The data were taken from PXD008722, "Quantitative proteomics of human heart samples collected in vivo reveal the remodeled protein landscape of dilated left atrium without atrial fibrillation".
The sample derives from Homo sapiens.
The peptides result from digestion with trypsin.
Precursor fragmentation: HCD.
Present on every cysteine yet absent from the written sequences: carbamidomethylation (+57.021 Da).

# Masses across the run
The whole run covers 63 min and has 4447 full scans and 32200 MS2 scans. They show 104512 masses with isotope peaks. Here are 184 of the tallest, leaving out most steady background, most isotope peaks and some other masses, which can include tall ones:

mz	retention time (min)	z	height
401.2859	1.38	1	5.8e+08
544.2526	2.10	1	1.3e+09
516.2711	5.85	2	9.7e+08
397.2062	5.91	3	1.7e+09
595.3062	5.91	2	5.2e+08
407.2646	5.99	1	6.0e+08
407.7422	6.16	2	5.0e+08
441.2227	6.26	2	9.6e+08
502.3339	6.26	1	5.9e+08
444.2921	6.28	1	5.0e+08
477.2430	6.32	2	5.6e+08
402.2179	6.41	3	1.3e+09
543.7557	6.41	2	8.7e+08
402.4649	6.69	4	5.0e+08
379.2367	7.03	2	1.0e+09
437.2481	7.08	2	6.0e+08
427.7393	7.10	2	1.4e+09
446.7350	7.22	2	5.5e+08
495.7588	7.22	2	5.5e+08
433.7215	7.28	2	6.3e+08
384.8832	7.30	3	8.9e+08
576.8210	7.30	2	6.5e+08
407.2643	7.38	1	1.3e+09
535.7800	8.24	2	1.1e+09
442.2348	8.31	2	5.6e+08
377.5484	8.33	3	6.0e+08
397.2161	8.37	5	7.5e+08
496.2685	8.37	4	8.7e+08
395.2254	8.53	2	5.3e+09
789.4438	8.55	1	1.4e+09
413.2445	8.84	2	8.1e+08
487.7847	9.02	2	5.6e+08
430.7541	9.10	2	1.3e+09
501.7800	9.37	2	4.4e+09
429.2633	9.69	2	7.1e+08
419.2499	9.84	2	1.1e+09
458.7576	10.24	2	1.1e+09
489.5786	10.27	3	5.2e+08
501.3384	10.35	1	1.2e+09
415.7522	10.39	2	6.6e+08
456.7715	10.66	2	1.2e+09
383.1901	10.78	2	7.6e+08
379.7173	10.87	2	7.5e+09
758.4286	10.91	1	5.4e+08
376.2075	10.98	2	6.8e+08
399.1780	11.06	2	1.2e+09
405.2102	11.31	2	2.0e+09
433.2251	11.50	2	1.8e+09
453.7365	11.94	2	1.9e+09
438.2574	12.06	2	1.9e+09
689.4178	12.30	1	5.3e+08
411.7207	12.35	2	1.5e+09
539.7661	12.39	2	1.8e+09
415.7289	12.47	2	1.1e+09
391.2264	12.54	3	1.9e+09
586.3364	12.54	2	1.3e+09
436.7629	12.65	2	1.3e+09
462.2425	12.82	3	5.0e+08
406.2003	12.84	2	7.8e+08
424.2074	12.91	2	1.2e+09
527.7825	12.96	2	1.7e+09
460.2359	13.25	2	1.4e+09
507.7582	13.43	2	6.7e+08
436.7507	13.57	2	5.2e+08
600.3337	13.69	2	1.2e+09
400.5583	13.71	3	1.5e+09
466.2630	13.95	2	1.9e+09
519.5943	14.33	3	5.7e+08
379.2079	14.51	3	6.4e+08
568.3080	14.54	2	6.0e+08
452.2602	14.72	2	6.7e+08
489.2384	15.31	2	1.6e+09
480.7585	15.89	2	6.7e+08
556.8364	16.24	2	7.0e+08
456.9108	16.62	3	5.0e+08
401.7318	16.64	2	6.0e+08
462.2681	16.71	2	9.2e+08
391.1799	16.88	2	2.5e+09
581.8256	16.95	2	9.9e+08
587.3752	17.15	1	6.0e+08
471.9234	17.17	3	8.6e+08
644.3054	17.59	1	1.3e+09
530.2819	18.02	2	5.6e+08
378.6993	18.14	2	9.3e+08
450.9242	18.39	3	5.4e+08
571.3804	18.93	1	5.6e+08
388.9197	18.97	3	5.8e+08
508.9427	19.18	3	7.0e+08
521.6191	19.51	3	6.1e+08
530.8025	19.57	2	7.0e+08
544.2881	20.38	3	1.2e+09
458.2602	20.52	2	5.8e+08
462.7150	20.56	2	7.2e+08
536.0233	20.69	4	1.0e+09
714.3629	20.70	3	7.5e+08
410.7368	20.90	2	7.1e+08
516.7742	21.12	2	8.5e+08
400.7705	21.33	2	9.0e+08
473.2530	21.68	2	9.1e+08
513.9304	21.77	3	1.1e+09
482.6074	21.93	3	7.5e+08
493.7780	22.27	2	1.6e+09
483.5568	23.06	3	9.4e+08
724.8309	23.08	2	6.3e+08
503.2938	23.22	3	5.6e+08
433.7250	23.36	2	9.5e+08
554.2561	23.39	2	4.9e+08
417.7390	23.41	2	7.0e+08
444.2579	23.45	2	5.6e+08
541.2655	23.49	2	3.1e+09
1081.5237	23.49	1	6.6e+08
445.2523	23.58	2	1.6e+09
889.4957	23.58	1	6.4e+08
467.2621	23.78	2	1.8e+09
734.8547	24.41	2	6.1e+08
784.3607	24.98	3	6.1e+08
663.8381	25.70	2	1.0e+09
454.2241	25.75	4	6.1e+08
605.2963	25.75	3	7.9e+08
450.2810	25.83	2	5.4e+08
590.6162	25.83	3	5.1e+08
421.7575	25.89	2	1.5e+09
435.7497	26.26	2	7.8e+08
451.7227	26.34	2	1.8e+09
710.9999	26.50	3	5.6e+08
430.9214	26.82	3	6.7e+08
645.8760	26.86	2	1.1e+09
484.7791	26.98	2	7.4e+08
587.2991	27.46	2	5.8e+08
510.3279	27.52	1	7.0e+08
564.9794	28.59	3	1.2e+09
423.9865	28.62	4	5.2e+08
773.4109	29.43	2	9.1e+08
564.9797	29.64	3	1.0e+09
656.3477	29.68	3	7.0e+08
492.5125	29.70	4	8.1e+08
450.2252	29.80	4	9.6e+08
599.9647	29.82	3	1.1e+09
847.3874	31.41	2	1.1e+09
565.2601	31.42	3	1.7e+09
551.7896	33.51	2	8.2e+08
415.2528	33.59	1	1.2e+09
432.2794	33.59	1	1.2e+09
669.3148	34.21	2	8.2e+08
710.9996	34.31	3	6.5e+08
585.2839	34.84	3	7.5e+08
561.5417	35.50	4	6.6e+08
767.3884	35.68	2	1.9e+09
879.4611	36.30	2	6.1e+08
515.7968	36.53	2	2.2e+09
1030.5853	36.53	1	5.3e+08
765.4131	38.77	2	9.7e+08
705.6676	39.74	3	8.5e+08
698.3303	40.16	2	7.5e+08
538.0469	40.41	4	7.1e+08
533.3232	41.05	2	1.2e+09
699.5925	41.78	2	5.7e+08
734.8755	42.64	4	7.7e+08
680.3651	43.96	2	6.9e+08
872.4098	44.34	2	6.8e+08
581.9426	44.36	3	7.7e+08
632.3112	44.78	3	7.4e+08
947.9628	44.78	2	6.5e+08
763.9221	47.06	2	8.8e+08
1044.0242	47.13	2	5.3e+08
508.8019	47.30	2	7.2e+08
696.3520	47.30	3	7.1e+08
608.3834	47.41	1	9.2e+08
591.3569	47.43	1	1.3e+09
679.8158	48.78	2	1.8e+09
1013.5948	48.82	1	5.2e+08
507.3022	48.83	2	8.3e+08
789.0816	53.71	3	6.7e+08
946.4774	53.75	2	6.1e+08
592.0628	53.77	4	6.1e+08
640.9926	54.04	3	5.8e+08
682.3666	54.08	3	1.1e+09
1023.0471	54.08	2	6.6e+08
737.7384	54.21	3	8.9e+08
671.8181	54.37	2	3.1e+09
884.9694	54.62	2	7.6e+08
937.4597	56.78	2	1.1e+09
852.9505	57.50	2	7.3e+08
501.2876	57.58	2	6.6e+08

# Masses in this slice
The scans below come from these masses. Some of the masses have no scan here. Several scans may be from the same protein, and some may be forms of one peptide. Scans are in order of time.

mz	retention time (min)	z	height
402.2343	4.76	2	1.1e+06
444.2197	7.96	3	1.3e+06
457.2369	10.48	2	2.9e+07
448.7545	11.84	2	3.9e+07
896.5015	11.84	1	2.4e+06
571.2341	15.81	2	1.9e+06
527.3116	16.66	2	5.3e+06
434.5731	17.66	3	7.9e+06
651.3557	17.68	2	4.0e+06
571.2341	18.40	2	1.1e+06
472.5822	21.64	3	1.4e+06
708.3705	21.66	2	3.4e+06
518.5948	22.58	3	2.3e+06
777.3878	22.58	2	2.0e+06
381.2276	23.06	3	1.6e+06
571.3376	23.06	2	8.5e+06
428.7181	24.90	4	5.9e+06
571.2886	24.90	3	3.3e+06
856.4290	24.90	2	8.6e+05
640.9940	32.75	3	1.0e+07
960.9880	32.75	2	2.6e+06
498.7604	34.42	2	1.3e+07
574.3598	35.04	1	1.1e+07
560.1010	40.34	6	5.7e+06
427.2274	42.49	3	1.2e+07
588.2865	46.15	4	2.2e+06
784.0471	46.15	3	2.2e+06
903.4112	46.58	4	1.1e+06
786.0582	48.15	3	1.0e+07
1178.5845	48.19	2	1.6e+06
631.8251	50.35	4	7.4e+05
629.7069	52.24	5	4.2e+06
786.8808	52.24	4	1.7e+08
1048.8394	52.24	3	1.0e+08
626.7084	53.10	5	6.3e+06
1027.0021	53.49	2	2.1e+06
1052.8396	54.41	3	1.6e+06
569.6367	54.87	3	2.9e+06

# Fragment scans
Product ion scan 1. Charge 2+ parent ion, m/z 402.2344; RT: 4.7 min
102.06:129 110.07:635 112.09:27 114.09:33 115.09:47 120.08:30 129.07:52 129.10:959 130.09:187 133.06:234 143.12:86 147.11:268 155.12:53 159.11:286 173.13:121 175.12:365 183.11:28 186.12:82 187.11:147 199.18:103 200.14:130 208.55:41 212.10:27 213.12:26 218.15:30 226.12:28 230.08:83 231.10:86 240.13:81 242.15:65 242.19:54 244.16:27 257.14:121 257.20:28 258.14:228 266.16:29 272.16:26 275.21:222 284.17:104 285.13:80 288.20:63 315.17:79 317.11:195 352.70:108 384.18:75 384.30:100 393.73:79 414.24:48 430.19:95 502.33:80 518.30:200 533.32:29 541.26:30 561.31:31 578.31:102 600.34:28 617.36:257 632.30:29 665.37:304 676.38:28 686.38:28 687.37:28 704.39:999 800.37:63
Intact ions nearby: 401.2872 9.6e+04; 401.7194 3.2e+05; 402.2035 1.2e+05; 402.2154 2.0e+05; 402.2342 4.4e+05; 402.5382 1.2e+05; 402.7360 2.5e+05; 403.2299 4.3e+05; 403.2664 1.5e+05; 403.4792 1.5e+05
Call: VSDNIKK (confident)
From: Ribosome quality control complex subunit NEMF (NEMF, O60524)
What each peak is: [(129.10, "y1-H2O"), (130.09, "y1-NH3"), (147.11, "y1"), (159.11, "a2"), (187.11, "b2"), (257.20, "y2-H2O"), (275.21, "y2"), (317.11, "internal SDN"), (352.70, "y6 2+"), (430.19, "internal SDNI"), (502.33, "y4"), (600.34, "y5-NH3"), (617.36, "y5"), (686.38, "y6-H2O"), (687.37, "y6-NH3"), (704.39, "y6")]

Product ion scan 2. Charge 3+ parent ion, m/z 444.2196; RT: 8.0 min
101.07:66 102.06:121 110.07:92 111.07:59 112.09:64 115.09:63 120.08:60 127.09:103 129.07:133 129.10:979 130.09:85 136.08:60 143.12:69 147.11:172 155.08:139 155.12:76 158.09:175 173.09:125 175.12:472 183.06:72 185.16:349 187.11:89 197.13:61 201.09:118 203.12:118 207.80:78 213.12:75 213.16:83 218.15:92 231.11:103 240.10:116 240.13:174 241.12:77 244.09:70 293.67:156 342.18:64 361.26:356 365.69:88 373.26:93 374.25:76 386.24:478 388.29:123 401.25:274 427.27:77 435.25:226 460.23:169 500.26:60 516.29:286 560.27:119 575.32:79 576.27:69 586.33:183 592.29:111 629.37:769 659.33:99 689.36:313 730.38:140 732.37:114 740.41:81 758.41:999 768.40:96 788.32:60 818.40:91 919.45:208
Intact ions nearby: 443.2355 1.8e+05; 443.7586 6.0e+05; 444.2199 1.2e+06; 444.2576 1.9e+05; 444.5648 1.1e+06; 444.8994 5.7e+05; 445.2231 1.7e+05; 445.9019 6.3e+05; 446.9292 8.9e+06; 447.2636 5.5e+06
Call: EQQDVGSPDKAR isolated at M+1 (tentative)
From: Serine/threonine-protein kinase WNK2 (WNK2, Q9Y3S1), if the peptide is right
What each peak is: [(101.07, "immonium Q"), (102.06, "a1"), (112.09, "immonium R-NH3"), (158.09, "y1-NH3"), (175.12, "y1"), (240.10, "b2-H2O"), (293.67, "y5 2+"), (365.69, "y7 2+"), (374.25, "y3"), (586.33, "y5"), (592.29, "y11-NH3 2+"), (730.38, "y7")]

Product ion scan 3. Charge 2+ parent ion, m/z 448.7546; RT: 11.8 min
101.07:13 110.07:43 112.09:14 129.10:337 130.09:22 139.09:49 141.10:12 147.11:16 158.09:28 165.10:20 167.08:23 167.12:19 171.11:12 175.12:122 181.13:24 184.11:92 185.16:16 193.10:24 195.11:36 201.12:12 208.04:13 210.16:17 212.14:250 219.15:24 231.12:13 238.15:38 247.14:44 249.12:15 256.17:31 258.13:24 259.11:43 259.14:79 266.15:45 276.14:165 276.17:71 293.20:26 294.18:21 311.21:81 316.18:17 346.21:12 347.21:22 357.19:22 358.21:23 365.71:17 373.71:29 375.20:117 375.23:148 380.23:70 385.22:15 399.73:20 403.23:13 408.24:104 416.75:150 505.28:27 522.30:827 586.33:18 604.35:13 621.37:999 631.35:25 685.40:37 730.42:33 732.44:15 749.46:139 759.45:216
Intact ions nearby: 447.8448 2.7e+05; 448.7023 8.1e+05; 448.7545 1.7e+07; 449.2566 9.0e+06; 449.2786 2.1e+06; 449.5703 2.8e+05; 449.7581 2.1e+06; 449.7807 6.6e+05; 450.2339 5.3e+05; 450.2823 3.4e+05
Call: M[Oxidation]KVFVTR (confident)
From: Glyoxylate reductase/hydroxypyruvate reductase (GRHPR, Q9UBQ7)
What each peak is: [(112.09, "immonium R-NH3"), (158.09, "y1-NH3"), (175.12, "y1"), (201.12, "internal VT"), (212.14, "b2-CH4SO"), (219.15, "internal VF-CO"), (247.14, "internal VF"), (258.13, "b2-H2O"), (259.11, "b2-NH3"), (259.14, "y2-NH3"), (276.14, "b2"), (276.17, "y2"), (311.21, "b3-CH4SO"), (346.21, "internal VFV"), (347.21, "a3"), (357.19, "b3-H2O"), (358.21, "y3-NH3"), (375.20, "b3"), (375.23, "y3"), (416.75, "precursor-CH4SO 2+"), (505.28, "y4-NH3"), (522.30, "y4"), (604.35, "y5-NH3"), (621.37, "y5"), (732.44, "y6-NH3"), (749.46, "y6")]

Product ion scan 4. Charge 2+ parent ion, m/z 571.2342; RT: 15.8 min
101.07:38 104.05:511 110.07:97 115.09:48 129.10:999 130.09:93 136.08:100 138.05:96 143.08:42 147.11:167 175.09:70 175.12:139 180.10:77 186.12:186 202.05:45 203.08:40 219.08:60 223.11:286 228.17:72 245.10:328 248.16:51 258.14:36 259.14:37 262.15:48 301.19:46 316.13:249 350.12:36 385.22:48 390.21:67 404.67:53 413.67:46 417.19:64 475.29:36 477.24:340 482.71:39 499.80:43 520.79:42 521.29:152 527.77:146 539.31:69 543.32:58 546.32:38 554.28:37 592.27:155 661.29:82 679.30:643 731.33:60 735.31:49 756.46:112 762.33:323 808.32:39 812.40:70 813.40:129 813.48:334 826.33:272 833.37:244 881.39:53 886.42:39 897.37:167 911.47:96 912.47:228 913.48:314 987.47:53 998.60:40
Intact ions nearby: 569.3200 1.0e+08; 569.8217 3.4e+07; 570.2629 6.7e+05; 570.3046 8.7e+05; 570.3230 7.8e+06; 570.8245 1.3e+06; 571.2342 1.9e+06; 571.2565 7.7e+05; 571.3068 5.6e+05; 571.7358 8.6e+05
Call: [Acetyl]-AMAM[Oxidation]SDSGASR (confident)
From: Exocyst complex component 8 (EXOC8, Q8IYI6)
What each peak is: [(104.05, "immonium M"), (175.12, "y1"), (245.10, "b2"), (262.15, "y2"), (316.13, "b3"), (350.12, "internal MAM[Oxidation]"), (390.21, "y4"), (404.67, "y8-H2O 2+"), (413.67, "y8 2+"), (477.24, "y5"), (592.27, "y6"), (661.29, "y7-H2O"), (679.30, "y7"), (762.33, "y8-CH4SO"), (808.32, "y8-H2O"), (826.33, "y8"), (833.37, "y9-CH4SO"), (897.37, "y9")]

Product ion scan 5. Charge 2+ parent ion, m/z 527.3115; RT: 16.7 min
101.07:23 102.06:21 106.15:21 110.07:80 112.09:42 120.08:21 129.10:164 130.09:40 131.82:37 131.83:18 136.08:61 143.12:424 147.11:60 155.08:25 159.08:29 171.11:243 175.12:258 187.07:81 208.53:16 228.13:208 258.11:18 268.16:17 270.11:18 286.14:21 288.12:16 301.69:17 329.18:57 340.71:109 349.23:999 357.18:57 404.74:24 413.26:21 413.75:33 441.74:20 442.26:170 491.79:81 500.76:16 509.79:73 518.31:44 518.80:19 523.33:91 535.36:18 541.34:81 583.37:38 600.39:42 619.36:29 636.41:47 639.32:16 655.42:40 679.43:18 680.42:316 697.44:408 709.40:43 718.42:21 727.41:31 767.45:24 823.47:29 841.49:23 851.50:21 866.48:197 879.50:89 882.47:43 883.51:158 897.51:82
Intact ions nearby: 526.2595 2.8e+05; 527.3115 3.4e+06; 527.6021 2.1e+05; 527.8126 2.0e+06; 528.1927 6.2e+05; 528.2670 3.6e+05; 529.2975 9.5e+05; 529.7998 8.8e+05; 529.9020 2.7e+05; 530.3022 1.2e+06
Call: AVGEPGLVRR (confident)
From: Striated muscle preferentially expressed protein kinase (SPEG, Q15772)
What each peak is: [(102.06, "immonium E"), (112.09, "immonium R-NH3"), (143.12, "a2"), (155.08, "internal PG"), (159.08, "internal GE-CO"), (171.11, "b2"), (175.12, "y1"), (187.07, "internal GE"), (228.13, "b3"), (268.16, "internal PGL"), (286.14, "internal VGE"), (329.18, "a4"), (340.71, "y6-NH3 2+"), (349.23, "y6 2+"), (357.18, "b4"), (404.74, "y7-H2O 2+"), (413.26, "y3-NH3"), (413.75, "y7 2+"), (442.26, "y8 2+"), (491.79, "y9 2+"), (518.31, "precursor-H2O 2+"), (518.80, "precursor-NH3 2+"), (523.33, "internal PGLVR"), (583.37, "y5-NH3"), (600.39, "y5"), (680.42, "y6-NH3"), (697.44, "y6"), (851.50, "a9"), (866.48, "y8-NH3"), (879.50, "b9"), (883.51, "y8")]

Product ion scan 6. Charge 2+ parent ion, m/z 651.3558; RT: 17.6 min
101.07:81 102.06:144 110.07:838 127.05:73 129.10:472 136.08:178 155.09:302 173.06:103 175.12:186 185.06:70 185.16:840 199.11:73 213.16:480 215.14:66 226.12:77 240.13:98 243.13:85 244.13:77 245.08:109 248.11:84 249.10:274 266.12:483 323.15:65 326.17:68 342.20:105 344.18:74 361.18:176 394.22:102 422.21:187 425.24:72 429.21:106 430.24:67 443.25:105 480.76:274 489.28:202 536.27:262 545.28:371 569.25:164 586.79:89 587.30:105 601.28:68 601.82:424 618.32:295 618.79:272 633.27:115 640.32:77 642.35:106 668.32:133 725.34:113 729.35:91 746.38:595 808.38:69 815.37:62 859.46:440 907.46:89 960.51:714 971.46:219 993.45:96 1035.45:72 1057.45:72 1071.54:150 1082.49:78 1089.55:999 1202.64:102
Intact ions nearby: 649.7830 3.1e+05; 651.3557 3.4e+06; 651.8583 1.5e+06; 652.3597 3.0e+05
Call: VLETLQEKGER (confident)
From: Glutamate--cysteine ligase catalytic subunit (GCLC, P48506)
What each peak is: [(101.07, "immonium Q"), (102.06, "immonium E"), (175.12, "y1"), (185.16, "a2"), (213.16, "b2"), (215.14, "internal TL"), (243.13, "internal LE"), (326.17, "internal LET-H2O"), (342.20, "b3"), (344.18, "internal LET"), (361.18, "y3"), (425.24, "b4-H2O"), (430.24, "y7 2+"), (443.25, "b4"), (480.76, "y8 2+"), (489.28, "y4"), (536.27, "y9-H2O 2+"), (545.28, "y9 2+"), (601.82, "y10 2+"), (618.32, "y5"), (642.35, "precursor-H2O 2+"), (729.35, "y6-NH3"), (746.38, "y6"), (859.46, "y7"), (960.51, "y8"), (1071.54, "y9-H2O"), (1089.55, "y9"), (1202.64, "y10")]

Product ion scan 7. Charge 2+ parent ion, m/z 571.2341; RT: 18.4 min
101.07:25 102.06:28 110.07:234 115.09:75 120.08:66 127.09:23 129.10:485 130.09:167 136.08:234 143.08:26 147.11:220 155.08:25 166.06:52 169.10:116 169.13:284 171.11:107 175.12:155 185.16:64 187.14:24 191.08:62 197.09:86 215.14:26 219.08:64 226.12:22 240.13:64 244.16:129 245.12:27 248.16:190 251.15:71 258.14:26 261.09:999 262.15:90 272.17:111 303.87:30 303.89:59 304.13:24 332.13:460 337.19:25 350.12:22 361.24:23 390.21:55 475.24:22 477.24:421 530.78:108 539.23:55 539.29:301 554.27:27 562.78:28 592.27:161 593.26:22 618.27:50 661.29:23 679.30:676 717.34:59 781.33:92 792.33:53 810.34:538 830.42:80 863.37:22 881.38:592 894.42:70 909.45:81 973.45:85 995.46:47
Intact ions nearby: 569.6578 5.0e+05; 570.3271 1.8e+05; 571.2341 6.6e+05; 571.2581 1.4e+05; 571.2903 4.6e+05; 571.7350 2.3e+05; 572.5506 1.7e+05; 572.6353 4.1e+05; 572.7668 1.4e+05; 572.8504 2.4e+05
The same precursor as scan 4, but 3 min later. A modification may sit on another residue here, which would move the fragments between the two sites. Shared peaks include that scan's y1, y2, y4, y5, y6 and y7.
Call: [Acetyl]-AM[Oxidation]AMSDSGASR (confident)
From: Exocyst complex component 8 (EXOC8, Q8IYI6)
What each peak is: [(175.12, "y1"), (191.08, "internal M[Oxidation]A-CO"), (197.09, "b2-CH4SO"), (219.08, "internal M[Oxidation]A"), (245.12, "y2-NH3"), (261.09, "b2"), (262.15, "y2"), (304.13, "a3"), (332.13, "b3"), (350.12, "internal M[Oxidation]AM"), (390.21, "y4"), (477.24, "y5"), (539.23, "precursor-CH4SO 2+"), (592.27, "y6"), (661.29, "y7-H2O"), (679.30, "y7"), (792.33, "y8-H2O"), (810.34, "y8"), (863.37, "y9-H2O"), (881.38, "y9")]

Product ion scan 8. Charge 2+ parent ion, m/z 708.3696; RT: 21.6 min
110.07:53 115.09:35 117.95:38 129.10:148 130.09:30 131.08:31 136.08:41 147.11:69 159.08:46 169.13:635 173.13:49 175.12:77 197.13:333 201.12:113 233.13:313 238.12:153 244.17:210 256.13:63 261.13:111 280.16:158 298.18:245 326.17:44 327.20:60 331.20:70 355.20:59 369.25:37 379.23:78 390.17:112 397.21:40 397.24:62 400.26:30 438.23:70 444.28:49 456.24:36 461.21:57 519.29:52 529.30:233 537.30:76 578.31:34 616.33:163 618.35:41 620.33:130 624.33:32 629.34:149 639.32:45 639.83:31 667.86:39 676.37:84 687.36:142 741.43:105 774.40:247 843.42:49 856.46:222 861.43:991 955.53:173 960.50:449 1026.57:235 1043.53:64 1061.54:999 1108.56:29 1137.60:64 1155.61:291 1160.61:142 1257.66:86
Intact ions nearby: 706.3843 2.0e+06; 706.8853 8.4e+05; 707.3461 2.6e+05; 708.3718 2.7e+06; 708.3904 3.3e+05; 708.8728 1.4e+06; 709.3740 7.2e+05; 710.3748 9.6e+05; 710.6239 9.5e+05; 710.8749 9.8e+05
Call: M[Oxidation]IEAVDNNLRPK (confident)
From: Anoctamin-6 (ANO6, Q4KMQ2)
What each peak is: [(129.10, "y1-H2O"), (130.09, "y1-NH3"), (147.11, "y1"), (197.13, "b2-CH4SO"), (233.13, "a2"), (244.17, "y2"), (261.13, "b2"), (326.17, "b3-CH4SO"), (390.17, "b3"), (400.26, "y3"), (461.21, "b4"), (578.31, "y10 2+"), (676.37, "precursor-CH4SO 2+"), (741.43, "y6"), (856.46, "y7"), (955.53, "y8"), (1026.57, "y9"), (1108.56, "b10-CH4SO"), (1137.60, "y10-H2O"), (1155.61, "y10")]

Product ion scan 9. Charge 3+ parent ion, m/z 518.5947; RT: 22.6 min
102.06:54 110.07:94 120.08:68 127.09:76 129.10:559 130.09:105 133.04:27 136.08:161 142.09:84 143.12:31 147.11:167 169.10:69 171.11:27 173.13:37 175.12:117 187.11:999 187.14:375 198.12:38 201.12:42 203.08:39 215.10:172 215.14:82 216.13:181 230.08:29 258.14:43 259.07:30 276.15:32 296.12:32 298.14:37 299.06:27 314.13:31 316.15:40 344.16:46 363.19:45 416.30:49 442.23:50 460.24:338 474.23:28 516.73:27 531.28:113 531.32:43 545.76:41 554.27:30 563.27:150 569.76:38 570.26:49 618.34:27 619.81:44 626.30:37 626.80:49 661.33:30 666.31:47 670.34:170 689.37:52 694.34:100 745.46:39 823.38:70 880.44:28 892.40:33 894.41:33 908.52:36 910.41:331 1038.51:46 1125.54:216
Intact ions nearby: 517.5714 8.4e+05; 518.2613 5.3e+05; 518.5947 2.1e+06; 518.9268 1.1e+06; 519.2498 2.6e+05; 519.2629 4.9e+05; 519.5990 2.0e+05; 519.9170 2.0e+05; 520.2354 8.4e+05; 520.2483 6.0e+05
Call: DVTISKSEYAPSEK (confident)
From: Phytanoyl-CoA dioxygenase, peroxisomal (PHYH, O14832)
What each peak is: [(102.06, "immonium E"), (129.10, "y1-H2O"), (130.09, "y1-NH3"), (136.08, "immonium Y"), (147.11, "y1"), (169.10, "internal AP"), (173.13, "internal VT-CO"), (187.11, "a2"), (187.14, "internal TI-CO"), (198.12, "internal SK-H2O"), (201.12, "internal VT"), (215.10, "b2"), (215.14, "internal TI"), (216.13, "internal SK"), (258.14, "y2-H2O"), (276.15, "y2"), (296.12, "internal PSE-H2O"), (298.14, "b3-H2O"), (314.13, "internal PSE"), (316.15, "b3"), (363.19, "y3"), (442.23, "y4-H2O"), (460.24, "y4"), (531.28, "y5"), (554.27, "y10-H2O 2+"), (563.27, "y10 2+"), (619.81, "y11 2+"), (661.33, "y12-H2O 2+"), (670.34, "y12 2+"), (694.34, "y6"), (823.38, "y7"), (892.40, "y8-H2O"), (910.41, "y8"), (1038.51, "y9"), (1125.54, "y10")]

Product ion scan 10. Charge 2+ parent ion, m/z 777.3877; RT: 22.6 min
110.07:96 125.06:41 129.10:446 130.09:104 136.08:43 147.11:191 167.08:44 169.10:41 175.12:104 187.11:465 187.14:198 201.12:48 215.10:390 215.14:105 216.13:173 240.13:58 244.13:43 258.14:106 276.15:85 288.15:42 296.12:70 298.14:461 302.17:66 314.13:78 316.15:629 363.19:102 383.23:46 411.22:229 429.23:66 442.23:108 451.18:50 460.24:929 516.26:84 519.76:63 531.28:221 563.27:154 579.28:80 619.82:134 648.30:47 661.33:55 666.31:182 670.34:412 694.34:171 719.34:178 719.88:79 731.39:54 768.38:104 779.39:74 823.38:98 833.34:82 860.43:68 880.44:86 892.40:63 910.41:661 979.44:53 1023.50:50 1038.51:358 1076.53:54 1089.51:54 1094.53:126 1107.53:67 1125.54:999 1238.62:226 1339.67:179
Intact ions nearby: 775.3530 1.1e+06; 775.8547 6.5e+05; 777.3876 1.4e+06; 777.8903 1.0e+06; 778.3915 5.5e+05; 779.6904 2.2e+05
The same neutral mass as scan 9, in a different charge state and at about the same time. The peaks in common include scan 9's y6, y7, y8, y9, y10, y10 2+, y11 2+ and y12 2+.
Call: DVTISKSEYAPSEK (confident)
From: Phytanoyl-CoA dioxygenase, peroxisomal (PHYH, O14832)
What each peak is: [(129.10, "y1-H2O"), (130.09, "y1-NH3"), (136.08, "immonium Y"), (147.11, "y1"), (169.10, "internal AP"), (187.11, "a2"), (187.14, "internal TI-CO"), (201.12, "internal VT"), (215.10, "b2"), (215.14, "internal TI"), (216.13, "internal SK"), (258.14, "y2-H2O"), (276.15, "y2"), (288.15, "a3"), (296.12, "internal PSE-H2O"), (298.14, "b3-H2O"), (302.17, "internal TIS"), (314.13, "internal PSE"), (316.15, "b3"), (363.19, "y3"), (411.22, "b4-H2O"), (429.23, "b4"), (442.23, "y4-H2O"), (451.18, "internal SEYA"), (460.24, "y4"), (516.26, "b5"), (519.76, "y9 2+"), (531.28, "y5"), (563.27, "y10 2+"), (619.82, "y11 2+"), (661.33, "y12-H2O 2+"), (670.34, "y12 2+"), (694.34, "y6"), (719.88, "y13 2+"), (731.39, "b7"), (768.38, "precursor-H2O 2+"), (823.38, "y7"), (860.43, "b8"), (892.40, "y8-H2O"), (910.41, "y8"), (1023.50, "b9"), (1038.51, "y9"), (1076.53, "b10-H2O"), (1094.53, "b10"), (1107.53, "y10-H2O"), (1125.54, "y10"), (1238.62, "y11"), (1339.67, "y12")]

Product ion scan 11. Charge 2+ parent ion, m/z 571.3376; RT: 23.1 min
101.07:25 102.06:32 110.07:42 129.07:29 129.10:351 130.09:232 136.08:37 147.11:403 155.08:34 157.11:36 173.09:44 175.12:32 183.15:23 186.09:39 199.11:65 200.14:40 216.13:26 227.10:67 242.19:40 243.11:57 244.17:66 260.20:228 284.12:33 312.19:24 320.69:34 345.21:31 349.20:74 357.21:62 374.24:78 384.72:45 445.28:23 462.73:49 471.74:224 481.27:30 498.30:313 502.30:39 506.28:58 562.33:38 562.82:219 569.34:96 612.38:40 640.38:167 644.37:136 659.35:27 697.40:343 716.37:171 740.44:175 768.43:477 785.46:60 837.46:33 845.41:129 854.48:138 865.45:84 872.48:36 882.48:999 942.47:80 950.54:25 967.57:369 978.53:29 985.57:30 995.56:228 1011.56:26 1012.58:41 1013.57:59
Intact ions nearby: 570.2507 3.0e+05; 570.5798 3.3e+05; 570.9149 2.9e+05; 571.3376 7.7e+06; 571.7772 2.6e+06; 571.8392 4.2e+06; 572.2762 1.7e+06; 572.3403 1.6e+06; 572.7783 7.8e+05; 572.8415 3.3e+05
Call: RILDAAGANLK (confident)
From: Glyoxylate reductase/hydroxypyruvate reductase (GRHPR, Q9UBQ7)
What each peak is: [(101.07, "internal AG-CO"), (129.07, "internal AG"), (129.10, "y1-H2O"), (130.09, "y1-NH3"), (147.11, "y1"), (186.09, "internal AN"), (242.19, "y2-H2O"), (243.11, "internal GAN"), (260.20, "y2"), (320.69, "b6 2+"), (349.20, "b7 2+"), (357.21, "y3-NH3"), (374.24, "y3"), (384.72, "b8 2+"), (445.28, "y4"), (481.27, "b4-NH3"), (498.30, "b4"), (502.30, "y5"), (562.33, "precursor-H2O 2+"), (562.82, "precursor-NH3 2+"), (569.34, "b5"), (612.38, "a6"), (640.38, "b6"), (644.37, "y7"), (697.40, "b7"), (740.44, "a8"), (768.43, "b8"), (854.48, "a9"), (865.45, "b9-NH3"), (872.48, "y9"), (882.48, "b9"), (967.57, "a10"), (978.53, "b10-NH3"), (985.57, "y10"), (995.56, "b10")]

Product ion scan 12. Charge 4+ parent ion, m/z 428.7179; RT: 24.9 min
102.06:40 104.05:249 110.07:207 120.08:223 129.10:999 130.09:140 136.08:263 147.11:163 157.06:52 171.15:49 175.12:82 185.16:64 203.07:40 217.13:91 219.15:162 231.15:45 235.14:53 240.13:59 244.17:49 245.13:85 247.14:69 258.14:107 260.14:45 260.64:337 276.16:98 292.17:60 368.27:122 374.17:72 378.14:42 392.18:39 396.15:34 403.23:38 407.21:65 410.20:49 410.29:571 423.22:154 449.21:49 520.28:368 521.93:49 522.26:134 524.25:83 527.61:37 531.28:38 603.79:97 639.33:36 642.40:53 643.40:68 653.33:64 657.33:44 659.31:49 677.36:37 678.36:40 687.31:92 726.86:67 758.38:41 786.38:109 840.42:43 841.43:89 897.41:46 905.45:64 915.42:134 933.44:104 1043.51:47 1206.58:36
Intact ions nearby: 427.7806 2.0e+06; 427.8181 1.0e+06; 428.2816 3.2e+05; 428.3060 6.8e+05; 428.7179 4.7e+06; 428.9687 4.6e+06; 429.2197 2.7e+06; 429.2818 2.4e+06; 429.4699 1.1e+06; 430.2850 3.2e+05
Call: MKFVYKEEHPFEK (confident)
From: Gamma-aminobutyric acid receptor-associated protein (GABARAP, O95166)
What each peak is: [(102.06, "immonium E"), (104.05, "immonium M"), (110.07, "immonium H"), (120.08, "immonium F"), (129.10, "y1-H2O"), (130.09, "y1-NH3"), (136.08, "immonium Y"), (147.11, "y1"), (219.15, "internal FV-CO"), (245.13, "b4-NH3 2+"), (247.14, "internal FV"), (258.14, "y2-H2O"), (260.14, "b2"), (260.64, "y4 2+"), (276.16, "y2"), (292.17, "internal YK"), (374.17, "internal PFE"), (378.14, "internal EEH-H2O"), (396.15, "internal EEH"), (407.21, "b3"), (423.22, "y3"), (449.21, "y7-H2O 2+"), (520.28, "y4"), (522.26, "y8 2+"), (524.25, "internal KEEH"), (527.61, "y12 3+"), (603.79, "y9 2+"), (639.33, "y5-H2O"), (653.33, "y10 2+"), (657.33, "y5"), (726.86, "y11 2+"), (786.38, "y6"), (897.41, "y7-H2O"), (915.42, "y7"), (1043.51, "y8"), (1206.58, "y9")]

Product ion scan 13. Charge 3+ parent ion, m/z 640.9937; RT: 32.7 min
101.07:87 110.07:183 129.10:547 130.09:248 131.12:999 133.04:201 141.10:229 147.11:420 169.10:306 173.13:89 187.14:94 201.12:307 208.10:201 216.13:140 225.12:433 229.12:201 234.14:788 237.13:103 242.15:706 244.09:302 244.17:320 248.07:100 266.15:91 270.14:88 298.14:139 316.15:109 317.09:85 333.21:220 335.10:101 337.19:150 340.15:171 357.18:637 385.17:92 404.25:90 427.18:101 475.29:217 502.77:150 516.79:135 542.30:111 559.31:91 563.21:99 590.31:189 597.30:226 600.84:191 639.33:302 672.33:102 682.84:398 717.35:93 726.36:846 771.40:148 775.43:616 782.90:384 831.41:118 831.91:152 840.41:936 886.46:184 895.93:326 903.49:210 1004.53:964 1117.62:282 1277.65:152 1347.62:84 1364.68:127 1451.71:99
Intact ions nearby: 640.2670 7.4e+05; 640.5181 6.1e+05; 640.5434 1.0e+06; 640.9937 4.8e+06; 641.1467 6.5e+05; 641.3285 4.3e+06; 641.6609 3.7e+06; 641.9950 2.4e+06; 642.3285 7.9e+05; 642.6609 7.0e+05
Call: LQDLSSCITQGKDAAVSK (confident)
From: Protein PML (PML, P29590)
What each peak is: [(101.07, "immonium Q"), (129.10, "y1-H2O"), (130.09, "y1-NH3"), (133.04, "immonium C(cam)"), (147.11, "y1"), (173.13, "internal LS-CO"), (201.12, "internal LS"), (216.13, "y2-H2O"), (225.12, "b2-NH3"), (229.12, "internal DL"), (234.14, "y2"), (242.15, "b2"), (244.09, "internal QD"), (248.07, "internal SC"), (298.14, "internal DLS-H2O"), (316.15, "internal DLS"), (317.09, "internal SSC-H2O"), (333.21, "y3"), (335.10, "internal SSC"), (340.15, "b3-NH3"), (357.18, "b3"), (404.25, "y4"), (475.29, "y5"), (502.77, "y10 2+"), (559.31, "y11 2+"), (590.31, "y6"), (639.33, "y12 2+"), (682.84, "y13 2+"), (717.35, "y14-H2O 2+"), (726.36, "y14 2+"), (775.43, "y8"), (782.90, "y15 2+"), (831.41, "y16-H2O 2+"), (831.91, "y16-NH3 2+"), (840.41, "y16 2+"), (886.46, "y9-NH3"), (895.93, "y17-NH3 2+"), (903.49, "y9"), (1004.53, "y10"), (1117.62, "y11"), (1277.65, "y12"), (1364.68, "y13"), (1451.71, "y14")]

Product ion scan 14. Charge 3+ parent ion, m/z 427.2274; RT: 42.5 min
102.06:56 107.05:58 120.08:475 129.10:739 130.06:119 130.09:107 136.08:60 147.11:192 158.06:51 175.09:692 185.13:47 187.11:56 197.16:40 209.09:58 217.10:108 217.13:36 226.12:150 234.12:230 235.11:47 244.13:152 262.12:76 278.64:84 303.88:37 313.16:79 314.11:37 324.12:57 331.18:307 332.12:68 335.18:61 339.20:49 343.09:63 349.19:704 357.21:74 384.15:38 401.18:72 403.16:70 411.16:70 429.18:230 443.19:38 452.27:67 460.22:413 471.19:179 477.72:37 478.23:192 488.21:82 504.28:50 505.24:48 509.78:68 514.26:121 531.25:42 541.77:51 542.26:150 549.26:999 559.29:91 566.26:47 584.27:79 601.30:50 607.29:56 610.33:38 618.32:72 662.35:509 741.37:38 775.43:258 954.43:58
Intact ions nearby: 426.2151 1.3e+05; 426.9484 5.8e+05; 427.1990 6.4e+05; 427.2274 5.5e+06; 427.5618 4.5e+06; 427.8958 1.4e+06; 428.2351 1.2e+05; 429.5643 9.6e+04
Call: no reliable match

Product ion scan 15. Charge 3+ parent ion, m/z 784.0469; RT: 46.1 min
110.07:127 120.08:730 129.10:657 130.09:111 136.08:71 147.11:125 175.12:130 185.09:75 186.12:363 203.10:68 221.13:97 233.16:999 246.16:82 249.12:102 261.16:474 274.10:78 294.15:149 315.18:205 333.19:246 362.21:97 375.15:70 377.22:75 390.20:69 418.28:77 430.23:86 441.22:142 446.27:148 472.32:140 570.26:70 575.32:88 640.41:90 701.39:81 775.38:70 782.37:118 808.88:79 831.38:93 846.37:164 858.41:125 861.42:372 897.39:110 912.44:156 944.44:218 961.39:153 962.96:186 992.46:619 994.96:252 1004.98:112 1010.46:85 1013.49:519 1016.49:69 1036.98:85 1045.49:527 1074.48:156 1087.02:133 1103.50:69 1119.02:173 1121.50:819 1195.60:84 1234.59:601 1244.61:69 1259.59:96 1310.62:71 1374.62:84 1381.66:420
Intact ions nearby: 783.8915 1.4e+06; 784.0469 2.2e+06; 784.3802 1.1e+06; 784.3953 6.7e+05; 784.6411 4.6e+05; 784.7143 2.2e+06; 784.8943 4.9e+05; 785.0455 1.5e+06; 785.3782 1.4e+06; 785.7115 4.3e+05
Call: IFTTGDVNKDGKLDFEEFM[Oxidation]K (confident)
From: Mitochondrial adenyl nucleotide antiporter SLC25A24 (SLC25A24, Q6NUK1)
What each peak is: [(120.08, "immonium F"), (129.10, "y1-H2O"), (130.09, "y1-NH3"), (147.11, "y1"), (233.16, "a2"), (261.16, "b2"), (274.10, "internal TGD"), (294.15, "y2"), (362.21, "b3"), (375.15, "internal TTGD"), (377.22, "y3-CH4SO"), (441.22, "y3"), (570.26, "y4"), (782.37, "y6-CH4SO"), (808.88, "y13 2+"), (831.38, "b8-NH3"), (846.37, "y6"), (858.41, "y14 2+"), (897.39, "y7-CH4SO"), (912.44, "y16-CH4SO 2+"), (944.44, "y16 2+"), (961.39, "y7"), (962.96, "y17-CH4SO 2+"), (994.96, "y17 2+"), (1013.49, "y18-CH4SO 2+"), (1036.98, "y18-NH3 2+"), (1045.49, "y18 2+"), (1074.48, "y8"), (1087.02, "y19-CH4SO 2+"), (1119.02, "y19 2+"), (1195.60, "y10-CH4SO"), (1259.59, "y10"), (1310.62, "y11-CH4SO"), (1374.62, "y11")]
Looks chimeric with: GKFLEMCNDLLAR [z=2] - y1 175.12, b2 186.12, y2 246.16, b3 333.19, b4 446.27, y4 472.32, b5 575.32, y6 701.39, y7 861.42, y8 992.46, y9 1121.50, y10 1234.59, y11 1381.66

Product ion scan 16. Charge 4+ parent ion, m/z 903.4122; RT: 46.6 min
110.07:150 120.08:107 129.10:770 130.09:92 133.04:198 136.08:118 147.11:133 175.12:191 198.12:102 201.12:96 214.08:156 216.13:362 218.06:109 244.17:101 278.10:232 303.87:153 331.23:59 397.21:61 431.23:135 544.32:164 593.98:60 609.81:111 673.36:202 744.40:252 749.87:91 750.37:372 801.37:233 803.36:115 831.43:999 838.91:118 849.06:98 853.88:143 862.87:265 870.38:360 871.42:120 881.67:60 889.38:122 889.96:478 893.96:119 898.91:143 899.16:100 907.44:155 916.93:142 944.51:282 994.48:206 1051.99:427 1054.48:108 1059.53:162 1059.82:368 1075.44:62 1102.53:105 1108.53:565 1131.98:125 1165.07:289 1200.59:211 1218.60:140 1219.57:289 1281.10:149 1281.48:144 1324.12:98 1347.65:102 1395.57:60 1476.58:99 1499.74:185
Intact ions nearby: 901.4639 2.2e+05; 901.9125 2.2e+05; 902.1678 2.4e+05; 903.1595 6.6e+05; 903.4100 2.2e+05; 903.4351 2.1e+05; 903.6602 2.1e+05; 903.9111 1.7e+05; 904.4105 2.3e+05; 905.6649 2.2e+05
Call: GCSKPLCCSCALLDSSHSELKCDISAEIQQR isolated at M+1 (confident)
From: Protein PML (PML, P29590)
What each peak is: [(110.07, "immonium H"), (133.04, "immonium C(cam)"), (175.12, "y1"), (198.12, "internal SK-H2O"), (201.12, "internal IS"), (216.13, "internal SK"), (218.06, "b2"), (431.23, "y3"), (544.32, "y4"), (673.36, "y5"), (744.40, "y6"), (803.36, "b7"), (831.43, "y7"), (838.91, "y14 2+"), (889.38, "b23 3+"), (898.91, "precursor-NH3 4+"), (899.16, "precursor-NH3 4+ iso1"), (907.44, "y15 2+"), (944.51, "y8"), (994.48, "y17 2+"), (1051.99, "y18 2+"), (1059.53, "y9"), (1059.82, "y27 3+"), (1075.44, "b19 2+"), (1108.53, "y19 2+"), (1131.98, "b20 2+"), (1165.07, "y20 2+"), (1200.59, "y21 2+"), (1219.57, "y10"), (1281.48, "b11"), (1324.12, "y23 2+"), (1347.65, "y11")]

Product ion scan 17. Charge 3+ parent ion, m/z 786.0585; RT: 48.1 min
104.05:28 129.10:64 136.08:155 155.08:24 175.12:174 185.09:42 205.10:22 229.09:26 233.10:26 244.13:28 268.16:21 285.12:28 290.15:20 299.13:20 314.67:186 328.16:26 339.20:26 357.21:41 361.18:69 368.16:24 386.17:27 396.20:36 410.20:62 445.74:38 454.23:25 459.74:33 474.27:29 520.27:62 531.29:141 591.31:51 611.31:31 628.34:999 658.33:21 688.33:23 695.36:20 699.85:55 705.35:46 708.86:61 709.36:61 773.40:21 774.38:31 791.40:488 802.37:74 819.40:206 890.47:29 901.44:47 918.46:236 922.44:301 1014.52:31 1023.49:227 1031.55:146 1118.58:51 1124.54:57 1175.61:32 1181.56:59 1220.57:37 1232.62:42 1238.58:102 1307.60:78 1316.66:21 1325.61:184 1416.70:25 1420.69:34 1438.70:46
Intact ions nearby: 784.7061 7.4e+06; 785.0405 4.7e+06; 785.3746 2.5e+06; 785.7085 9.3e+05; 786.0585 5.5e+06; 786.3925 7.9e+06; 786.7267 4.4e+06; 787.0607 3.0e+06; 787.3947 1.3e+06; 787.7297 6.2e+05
Call: KDLYANNVLSGGTTMYPGIADR (confident)
From: Actin, alpha cardiac muscle 1 (ACTC1, P68032) (or a close relative)
What each peak is: [(104.05, "immonium M"), (136.08, "immonium Y"), (155.08, "internal PG"), (175.12, "y1"), (205.10, "internal TM-CO"), (229.09, "internal NN"), (233.10, "internal TM"), (244.13, "b2"), (268.16, "internal PGI"), (290.15, "y2"), (314.67, "y6 2+"), (328.16, "internal NNV"), (339.20, "b3-H2O"), (357.21, "b3"), (361.18, "y3"), (396.20, "y7 2+"), (410.20, "b7 2+"), (454.23, "internal PGIAD"), (459.74, "b8 2+"), (474.27, "y4"), (520.27, "b4"), (531.29, "y5"), (591.31, "b5"), (611.31, "y6-NH3"), (628.34, "y6"), (658.33, "b13-H2O 2+"), (688.33, "b6-NH3"), (705.35, "b6"), (708.86, "b14-H2O 2+"), (709.36, "b14-H2O 2+ iso1"), (773.40, "y7-H2O"), (774.38, "y7-NH3"), (791.40, "y7"), (802.37, "b7-NH3"), (819.40, "b7"), (890.47, "a8"), (901.44, "b8-NH3"), (918.46, "b8"), (922.44, "y8"), (1014.52, "b9-NH3"), (1023.49, "y9"), (1031.55, "b9"), (1118.58, "b10"), (1124.54, "y10"), (1175.61, "b11"), (1181.56, "y11"), (1220.57, "y12-H2O"), (1232.62, "b12"), (1238.58, "y12"), (1307.60, "y13-H2O"), (1325.61, "y13"), (1416.70, "b14-H2O"), (1420.69, "y14-H2O"), (1438.70, "y14")]

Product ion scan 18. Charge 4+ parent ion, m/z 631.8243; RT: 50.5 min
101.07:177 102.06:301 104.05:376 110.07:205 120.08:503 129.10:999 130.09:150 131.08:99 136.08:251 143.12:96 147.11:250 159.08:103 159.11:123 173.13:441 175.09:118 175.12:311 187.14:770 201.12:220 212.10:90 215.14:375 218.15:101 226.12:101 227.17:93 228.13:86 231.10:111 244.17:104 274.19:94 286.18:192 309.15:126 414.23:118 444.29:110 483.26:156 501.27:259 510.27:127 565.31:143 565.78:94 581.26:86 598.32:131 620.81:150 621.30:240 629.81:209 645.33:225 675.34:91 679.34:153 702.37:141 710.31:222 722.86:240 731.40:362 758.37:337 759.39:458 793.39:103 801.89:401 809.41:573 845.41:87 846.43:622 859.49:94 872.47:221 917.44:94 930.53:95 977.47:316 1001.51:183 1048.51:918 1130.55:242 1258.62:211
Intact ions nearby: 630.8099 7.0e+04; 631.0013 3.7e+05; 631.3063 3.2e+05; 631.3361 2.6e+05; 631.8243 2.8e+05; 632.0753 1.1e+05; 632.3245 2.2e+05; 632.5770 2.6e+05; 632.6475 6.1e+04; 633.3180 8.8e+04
Call: DKGLSPPNLSASVQEELGHQYVR (confident)
From: Striated muscle preferentially expressed protein kinase (SPEG, Q15772)
What each peak is: [(101.07, "immonium Q"), (102.06, "immonium E"), (110.07, "immonium H"), (136.08, "immonium Y"), (175.12, "y1"), (226.12, "b2-H2O"), (274.19, "y2"), (309.15, "internal PPN"), (414.23, "b4"), (483.26, "b5-H2O"), (501.27, "b5"), (565.31, "y4"), (565.78, "y9 2+"), (598.32, "b6"), (620.81, "y10-H2O 2+"), (621.30, "y10-NH3 2+"), (629.81, "y10 2+"), (675.34, "y18 3+"), (679.34, "y11 2+"), (702.37, "y5"), (722.86, "y12 2+"), (758.37, "y13 2+"), (759.39, "y6"), (801.89, "y14 2+"), (809.41, "b8"), (872.47, "y7"), (1001.51, "y8"), (1130.55, "y9"), (1258.62, "y10")]

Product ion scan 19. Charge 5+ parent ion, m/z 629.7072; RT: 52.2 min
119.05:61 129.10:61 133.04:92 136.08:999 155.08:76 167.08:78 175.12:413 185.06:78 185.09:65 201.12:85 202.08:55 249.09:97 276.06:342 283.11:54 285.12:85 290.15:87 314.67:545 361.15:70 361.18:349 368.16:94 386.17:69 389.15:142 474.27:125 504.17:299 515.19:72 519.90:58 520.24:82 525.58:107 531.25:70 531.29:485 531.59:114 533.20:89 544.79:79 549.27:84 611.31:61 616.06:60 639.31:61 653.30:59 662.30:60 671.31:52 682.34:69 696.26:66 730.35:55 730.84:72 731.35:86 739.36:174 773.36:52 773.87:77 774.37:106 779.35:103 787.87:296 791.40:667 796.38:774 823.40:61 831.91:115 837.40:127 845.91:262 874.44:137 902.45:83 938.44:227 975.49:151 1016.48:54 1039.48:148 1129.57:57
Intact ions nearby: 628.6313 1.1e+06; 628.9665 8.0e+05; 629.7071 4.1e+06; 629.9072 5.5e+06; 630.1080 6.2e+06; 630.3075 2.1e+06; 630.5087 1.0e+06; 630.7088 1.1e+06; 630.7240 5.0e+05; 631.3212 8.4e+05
Relative to scan 17, this peptide measures about 788.35 Da heavier. Shared peaks include scan 17's y1, y2, y3, y4, y5, y6 2+ and y7.
Call: CDIDIRKDLYANNVLSGGTTM[Oxidation]YPGIADR (confident)
From: Actin, alpha cardiac muscle 1 (ACTC1, P68032) (or a close relative)
What each peak is: [(133.04, "a1"), (136.08, "immonium Y"), (155.08, "internal PG"), (175.12, "y1"), (201.12, "internal LS"), (202.08, "internal SGG"), (249.09, "internal TM[Oxidation]"), (276.06, "b2"), (290.15, "y2"), (314.67, "y6 2+"), (361.15, "a3"), (361.18, "y3"), (389.15, "b3"), (474.27, "y4"), (504.17, "b4"), (520.24, "y9 2+"), (531.25, "b13 3+"), (531.29, "y5"), (531.59, "b13 3+ iso1"), (611.31, "y6-NH3"), (639.31, "y13-CH4SO 2+"), (662.30, "y13-H2O 2+"), (671.31, "y13 2+"), (682.34, "b11 2+"), (730.35, "b12-H2O 2+"), (730.84, "b12-NH3 2+"), (731.35, "b12-NH3 2+ iso1"), (739.36, "b12 2+"), (773.36, "b6"), (774.37, "y7-NH3"), (787.87, "b13-NH3 2+"), (791.40, "y7"), (796.38, "b13 2+"), (837.40, "b14-NH3 2+"), (845.91, "b14 2+"), (874.44, "y8-CH4SO"), (902.45, "b15 2+"), (938.44, "y8"), (975.49, "y9-CH4SO"), (1016.48, "b8"), (1039.48, "y9"), (1129.57, "b9")]

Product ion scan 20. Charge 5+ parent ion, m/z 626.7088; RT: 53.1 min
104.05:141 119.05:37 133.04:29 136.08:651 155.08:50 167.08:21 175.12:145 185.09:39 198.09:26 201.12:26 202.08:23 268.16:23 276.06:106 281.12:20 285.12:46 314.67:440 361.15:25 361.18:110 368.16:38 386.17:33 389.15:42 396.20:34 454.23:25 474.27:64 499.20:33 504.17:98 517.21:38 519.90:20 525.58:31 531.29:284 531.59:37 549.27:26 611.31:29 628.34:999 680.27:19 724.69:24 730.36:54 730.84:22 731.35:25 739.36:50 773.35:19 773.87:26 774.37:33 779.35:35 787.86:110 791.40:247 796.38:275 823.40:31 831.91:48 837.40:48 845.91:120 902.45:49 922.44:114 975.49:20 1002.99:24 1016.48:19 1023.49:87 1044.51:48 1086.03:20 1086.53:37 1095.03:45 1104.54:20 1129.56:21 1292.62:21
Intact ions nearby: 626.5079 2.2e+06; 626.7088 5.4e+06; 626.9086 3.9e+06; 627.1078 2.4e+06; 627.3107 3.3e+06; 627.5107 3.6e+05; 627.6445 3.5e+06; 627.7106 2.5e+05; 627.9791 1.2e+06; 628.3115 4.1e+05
Call: CDIDIRKDLYANNVLSGGTTMYPGIADR isolated at M+1 (confident)
From: Actin, alpha cardiac muscle 1 (ACTC1, P68032) (or a close relative)
What each peak is: [(104.05, "immonium M"), (133.04, "a1"), (136.08, "immonium Y"), (155.08, "internal PG"), (175.12, "y1"), (201.12, "internal LS"), (202.08, "internal SGG"), (268.16, "internal PGI"), (276.06, "b2"), (314.67, "y6 2+"), (361.15, "a3"), (361.18, "y3"), (389.15, "b3"), (396.20, "y7 2+"), (454.23, "internal PGIAD"), (474.27, "y4"), (504.17, "b4"), (531.29, "y5"), (611.31, "y6-NH3"), (628.34, "y6"), (730.36, "b12-H2O 2+"), (730.84, "b12-NH3 2+"), (731.35, "b12-NH3 2+ iso1"), (739.36, "b12 2+"), (773.35, "b6"), (774.37, "y7-NH3"), (787.86, "b13-NH3 2+"), (791.40, "y7"), (796.38, "b13 2+"), (837.40, "b14-NH3 2+"), (845.91, "b14 2+"), (902.45, "b15 2+"), (922.44, "y8"), (1002.99, "b18 2+"), (1016.48, "b8"), (1023.49, "y9"), (1044.51, "b19-H2O 2+"), (1095.03, "b20-H2O 2+"), (1129.56, "b9"), (1292.62, "b10")]

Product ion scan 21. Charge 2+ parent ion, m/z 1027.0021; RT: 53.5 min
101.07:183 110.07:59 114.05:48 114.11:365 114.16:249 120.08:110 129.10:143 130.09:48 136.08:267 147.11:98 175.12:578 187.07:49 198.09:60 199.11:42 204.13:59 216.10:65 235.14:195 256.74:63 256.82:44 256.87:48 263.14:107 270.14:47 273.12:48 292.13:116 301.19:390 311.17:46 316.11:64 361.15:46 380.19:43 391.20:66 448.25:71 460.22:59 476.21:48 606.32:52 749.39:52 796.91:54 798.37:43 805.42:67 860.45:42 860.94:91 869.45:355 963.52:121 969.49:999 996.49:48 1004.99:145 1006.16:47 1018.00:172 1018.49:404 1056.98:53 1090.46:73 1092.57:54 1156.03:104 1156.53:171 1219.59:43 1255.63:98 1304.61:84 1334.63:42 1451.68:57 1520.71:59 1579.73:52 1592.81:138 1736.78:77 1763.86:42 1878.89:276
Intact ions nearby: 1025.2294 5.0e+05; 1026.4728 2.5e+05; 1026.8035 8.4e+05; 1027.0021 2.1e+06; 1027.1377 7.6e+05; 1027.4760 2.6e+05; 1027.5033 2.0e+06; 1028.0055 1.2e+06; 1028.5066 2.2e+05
Call: DAEQPTRYETLFQALDR (confident)
From: Mitochondrial adenyl nucleotide antiporter SLC25A24 (SLC25A24, Q6NUK1)
What each peak is: [(101.07, "immonium Q"), (120.08, "immonium F"), (136.08, "immonium Y"), (175.12, "y1"), (187.07, "b2"), (199.11, "internal PT"), (273.12, "y2-NH3"), (316.11, "b3"), (749.39, "y6"), (796.91, "y13-NH3 2+"), (798.37, "b7"), (805.42, "y13 2+"), (860.45, "y14-H2O 2+"), (860.94, "y14-NH3 2+"), (869.45, "y14 2+"), (963.52, "y8"), (969.49, "y16 2+"), (1018.00, "precursor-H2O 2+"), (1018.49, "precursor-NH3 2+"), (1092.57, "y9"), (1255.63, "y10"), (1304.61, "b11"), (1451.68, "b12"), (1579.73, "b13"), (1592.81, "y13-NH3"), (1763.86, "b15"), (1878.89, "b16")]

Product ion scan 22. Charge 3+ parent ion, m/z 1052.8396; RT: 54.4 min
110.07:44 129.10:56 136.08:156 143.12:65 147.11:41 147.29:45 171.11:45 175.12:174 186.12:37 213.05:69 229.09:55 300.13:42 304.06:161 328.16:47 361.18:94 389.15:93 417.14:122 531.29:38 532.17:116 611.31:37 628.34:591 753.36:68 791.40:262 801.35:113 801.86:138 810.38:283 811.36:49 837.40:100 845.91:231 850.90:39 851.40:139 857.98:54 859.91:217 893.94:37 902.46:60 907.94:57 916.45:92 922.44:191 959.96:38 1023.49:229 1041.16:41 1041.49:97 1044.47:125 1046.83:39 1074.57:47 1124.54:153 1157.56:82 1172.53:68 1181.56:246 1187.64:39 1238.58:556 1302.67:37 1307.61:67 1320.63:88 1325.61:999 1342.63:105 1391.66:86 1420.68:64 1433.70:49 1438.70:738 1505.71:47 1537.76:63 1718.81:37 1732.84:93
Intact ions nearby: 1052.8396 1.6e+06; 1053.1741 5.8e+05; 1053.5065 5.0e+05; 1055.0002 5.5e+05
Compared with scan 19, this peptide measures about 12.00 Da heavier. Shared peaks include that scan's y1, y3, y5 and y7.
Call: [Formyl]-CDIDIRKDLYANNVLSGGTTMYPGIADR (fairly confident)
From: Actin, alpha cardiac muscle 1 (ACTC1, P68032) (or a close relative)
What each peak is: [(136.08, "immonium Y"), (143.12, "internal GI-CO"), (171.11, "internal GI"), (175.12, "y1"), (229.09, "internal NN"), (300.13, "internal ANN"), (304.06, "b2"), (328.16, "internal NNV"), (361.18, "y3"), (389.15, "a3"), (417.14, "b3"), (531.29, "y5"), (532.17, "b4"), (611.31, "y6-NH3"), (628.34, "y6"), (753.36, "b12 2+"), (791.40, "y7"), (801.35, "b6"), (801.86, "b13-NH3 2+"), (810.38, "b13 2+"), (850.90, "b14-H2O 2+"), (851.40, "b14-NH3 2+"), (859.91, "b14 2+"), (907.94, "b15-NH3 2+"), (916.45, "b15 2+"), (922.44, "y8"), (959.96, "b16 2+"), (1023.49, "y9"), (1044.47, "b8"), (1046.83, "precursor-H2O 3+"), (1124.54, "y10"), (1157.56, "b9"), (1181.56, "y11"), (1238.58, "y12"), (1307.61, "y13-H2O"), (1320.63, "b10"), (1325.61, "y13"), (1391.66, "b11"), (1420.68, "y14-H2O"), (1438.70, "y14"), (1505.71, "b12"), (1537.76, "y15"), (1718.81, "b14")]

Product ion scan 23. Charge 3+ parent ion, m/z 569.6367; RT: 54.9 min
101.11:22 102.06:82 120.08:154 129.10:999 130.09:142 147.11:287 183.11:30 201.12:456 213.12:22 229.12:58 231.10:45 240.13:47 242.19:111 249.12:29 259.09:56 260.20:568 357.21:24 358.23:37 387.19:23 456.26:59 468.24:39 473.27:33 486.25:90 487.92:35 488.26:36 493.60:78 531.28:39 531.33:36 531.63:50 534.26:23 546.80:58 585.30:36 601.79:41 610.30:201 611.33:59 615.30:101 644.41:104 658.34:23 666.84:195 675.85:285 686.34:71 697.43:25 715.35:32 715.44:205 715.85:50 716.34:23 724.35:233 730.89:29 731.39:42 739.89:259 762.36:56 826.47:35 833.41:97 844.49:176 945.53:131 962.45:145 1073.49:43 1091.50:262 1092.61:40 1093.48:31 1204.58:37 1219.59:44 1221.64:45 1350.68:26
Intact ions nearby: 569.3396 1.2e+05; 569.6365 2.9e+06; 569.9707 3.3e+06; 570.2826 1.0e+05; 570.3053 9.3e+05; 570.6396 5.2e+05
Call: DLKEEFTEALRDLK (confident)
From: Tripeptidyl-peptidase 2 (TPP2, P29144)
What each peak is: [(101.11, "immonium K"), (102.06, "immonium E"), (120.08, "immonium F"), (129.10, "y1-H2O"), (130.09, "y1-NH3"), (147.11, "y1"), (201.12, "a2"), (229.12, "b2"), (231.10, "internal TE"), (242.19, "y2-H2O"), (249.12, "internal FT"), (259.09, "internal EE"), (260.20, "y2"), (357.21, "b3"), (358.23, "y6 2+"), (387.19, "internal KEE"), (456.26, "internal ALRD"), (468.24, "b4-H2O"), (473.27, "y8 2+"), (486.25, "b4"), (493.60, "y12 3+"), (531.33, "y4"), (534.26, "internal KEEF"), (546.80, "y9 2+"), (611.33, "y10 2+"), (615.30, "b5"), (644.41, "y5"), (666.84, "b11 2+"), (675.85, "y11 2+"), (697.43, "y6-H2O"), (715.35, "b12-H2O 2+"), (715.44, "y6"), (715.85, "b12-NH3 2+"), (724.35, "b12 2+"), (730.89, "y12-H2O 2+"), (731.39, "y12-NH3 2+"), (739.89, "y12 2+"), (762.36, "b6"), (826.47, "y7-H2O"), (844.49, "y7"), (945.53, "y8"), (1092.61, "y9"), (1221.64, "y10"), (1350.68, "y11")]

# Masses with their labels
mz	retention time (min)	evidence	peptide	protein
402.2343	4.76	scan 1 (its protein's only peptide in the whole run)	VSDNIKK	NEMF (rests on one peptide)
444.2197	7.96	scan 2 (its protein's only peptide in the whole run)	EQQDVGSPDKAR isolated at M+1 (uncertain)	WNK2, if the peptide is right (rests on one peptide)
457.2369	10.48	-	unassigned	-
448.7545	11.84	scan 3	M[Oxidation]KVFVTR	GRHPR
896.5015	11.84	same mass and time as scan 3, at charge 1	M[Oxidation]KVFVTR	GRHPR
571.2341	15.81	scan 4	[Acetyl]-AMAM[Oxidation]SDSGASR	EXOC8
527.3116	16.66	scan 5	AVGEPGLVRR	SPEG
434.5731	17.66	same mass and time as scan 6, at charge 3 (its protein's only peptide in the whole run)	VLETLQEKGER	GCLC (rests on one peptide)
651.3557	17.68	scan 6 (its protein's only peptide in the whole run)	VLETLQEKGER	GCLC (rests on one peptide)
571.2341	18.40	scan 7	[Acetyl]-AM[Oxidation]AMSDSGASR	EXOC8
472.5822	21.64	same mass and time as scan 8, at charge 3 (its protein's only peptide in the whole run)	M[Oxidation]IEAVDNNLRPK	ANO6 (rests on one peptide)
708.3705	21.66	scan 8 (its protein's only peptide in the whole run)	M[Oxidation]IEAVDNNLRPK	ANO6 (rests on one peptide)
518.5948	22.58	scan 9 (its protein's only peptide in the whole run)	DVTISKSEYAPSEK	PHYH (rests on one peptide)
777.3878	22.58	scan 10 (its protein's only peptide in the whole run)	DVTISKSEYAPSEK	PHYH (rests on one peptide)
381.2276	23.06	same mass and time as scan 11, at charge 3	RILDAAGANLK	GRHPR
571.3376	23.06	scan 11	RILDAAGANLK	GRHPR
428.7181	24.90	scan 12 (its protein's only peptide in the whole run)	MKFVYKEEHPFEK	GABARAP (rests on one peptide)
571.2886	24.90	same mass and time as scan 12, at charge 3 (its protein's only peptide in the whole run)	MKFVYKEEHPFEK	GABARAP (rests on one peptide)
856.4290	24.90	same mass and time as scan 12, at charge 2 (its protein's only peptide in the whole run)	MKFVYKEEHPFEK	GABARAP (rests on one peptide)
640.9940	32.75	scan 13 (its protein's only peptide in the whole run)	LQDLSSCITQGKDAAVSK	PML (rests on one peptide)
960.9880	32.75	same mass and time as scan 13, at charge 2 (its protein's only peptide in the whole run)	LQDLSSCITQGKDAAVSK	PML (rests on one peptide)
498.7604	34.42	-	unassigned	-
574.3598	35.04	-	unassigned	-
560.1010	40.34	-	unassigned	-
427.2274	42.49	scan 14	unassigned	-
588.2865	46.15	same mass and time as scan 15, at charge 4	IFTTGDVNKDGKLDFEEFM[Oxidation]K	SLC25A24
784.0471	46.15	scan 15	IFTTGDVNKDGKLDFEEFM[Oxidation]K	SLC25A24
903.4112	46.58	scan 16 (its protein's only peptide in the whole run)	GCSKPLCCSCALLDSSHSELKCDISAEIQQR isolated at M+1	PML (rests on one peptide)
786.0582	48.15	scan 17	KDLYANNVLSGGTTMYPGIADR	ACTC1 (or a close relative)
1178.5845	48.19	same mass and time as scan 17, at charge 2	KDLYANNVLSGGTTMYPGIADR	ACTC1 (or a close relative)
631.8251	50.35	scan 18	DKGLSPPNLSASVQEELGHQYVR	SPEG
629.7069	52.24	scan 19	CDIDIRKDLYANNVLSGGTTM[Oxidation]YPGIADR	ACTC1 (or a close relative)
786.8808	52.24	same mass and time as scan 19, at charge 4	CDIDIRKDLYANNVLSGGTTM[Oxidation]YPGIADR	ACTC1 (or a close relative)
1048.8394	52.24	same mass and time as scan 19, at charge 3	CDIDIRKDLYANNVLSGGTTM[Oxidation]YPGIADR	ACTC1 (or a close relative)
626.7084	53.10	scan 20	CDIDIRKDLYANNVLSGGTTMYPGIADR isolated at M+1	ACTC1 (or a close relative)
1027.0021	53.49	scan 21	DAEQPTRYETLFQALDR	SLC25A24
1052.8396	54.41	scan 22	[Formyl]-CDIDIRKDLYANNVLSGGTTMYPGIADR	ACTC1 (or a close relative)
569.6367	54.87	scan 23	DLKEEFTEALRDLK	TPP2

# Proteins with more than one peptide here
- Scans 3 and 11: 2 peptides of Glyoxylate reductase/hydroxypyruvate reductase (GRHPR, Q9UBQ7). These scans cover residues 7-13 and 66-76 of its 328 residues.
- Scans 5 and 18: 2 peptides of Striated muscle preferentially expressed protein kinase (SPEG, Q15772). These scans cover residues 2399-2408 and 2555-2577 of its 3267 residues.
- Scans 13 and 16: 2 peptides of Protein PML (PML, P29590). These scans cover residues 206-236 and 383-400 of its 882 residues.
- Scans 15 and 21: 2 peptides of Mitochondrial adenyl nucleotide antiporter SLC25A24 (SLC25A24, Q6NUK1). These scans cover residues 17-33 and 63-82 of its 477 residues.
- Scans 17, 19, 20 and 22: 2 peptides of Actin, alpha cardiac muscle 1 (ACTC1, P68032). These scans cover residues 287-314 of its 377 residues. Each could also come from a close relative.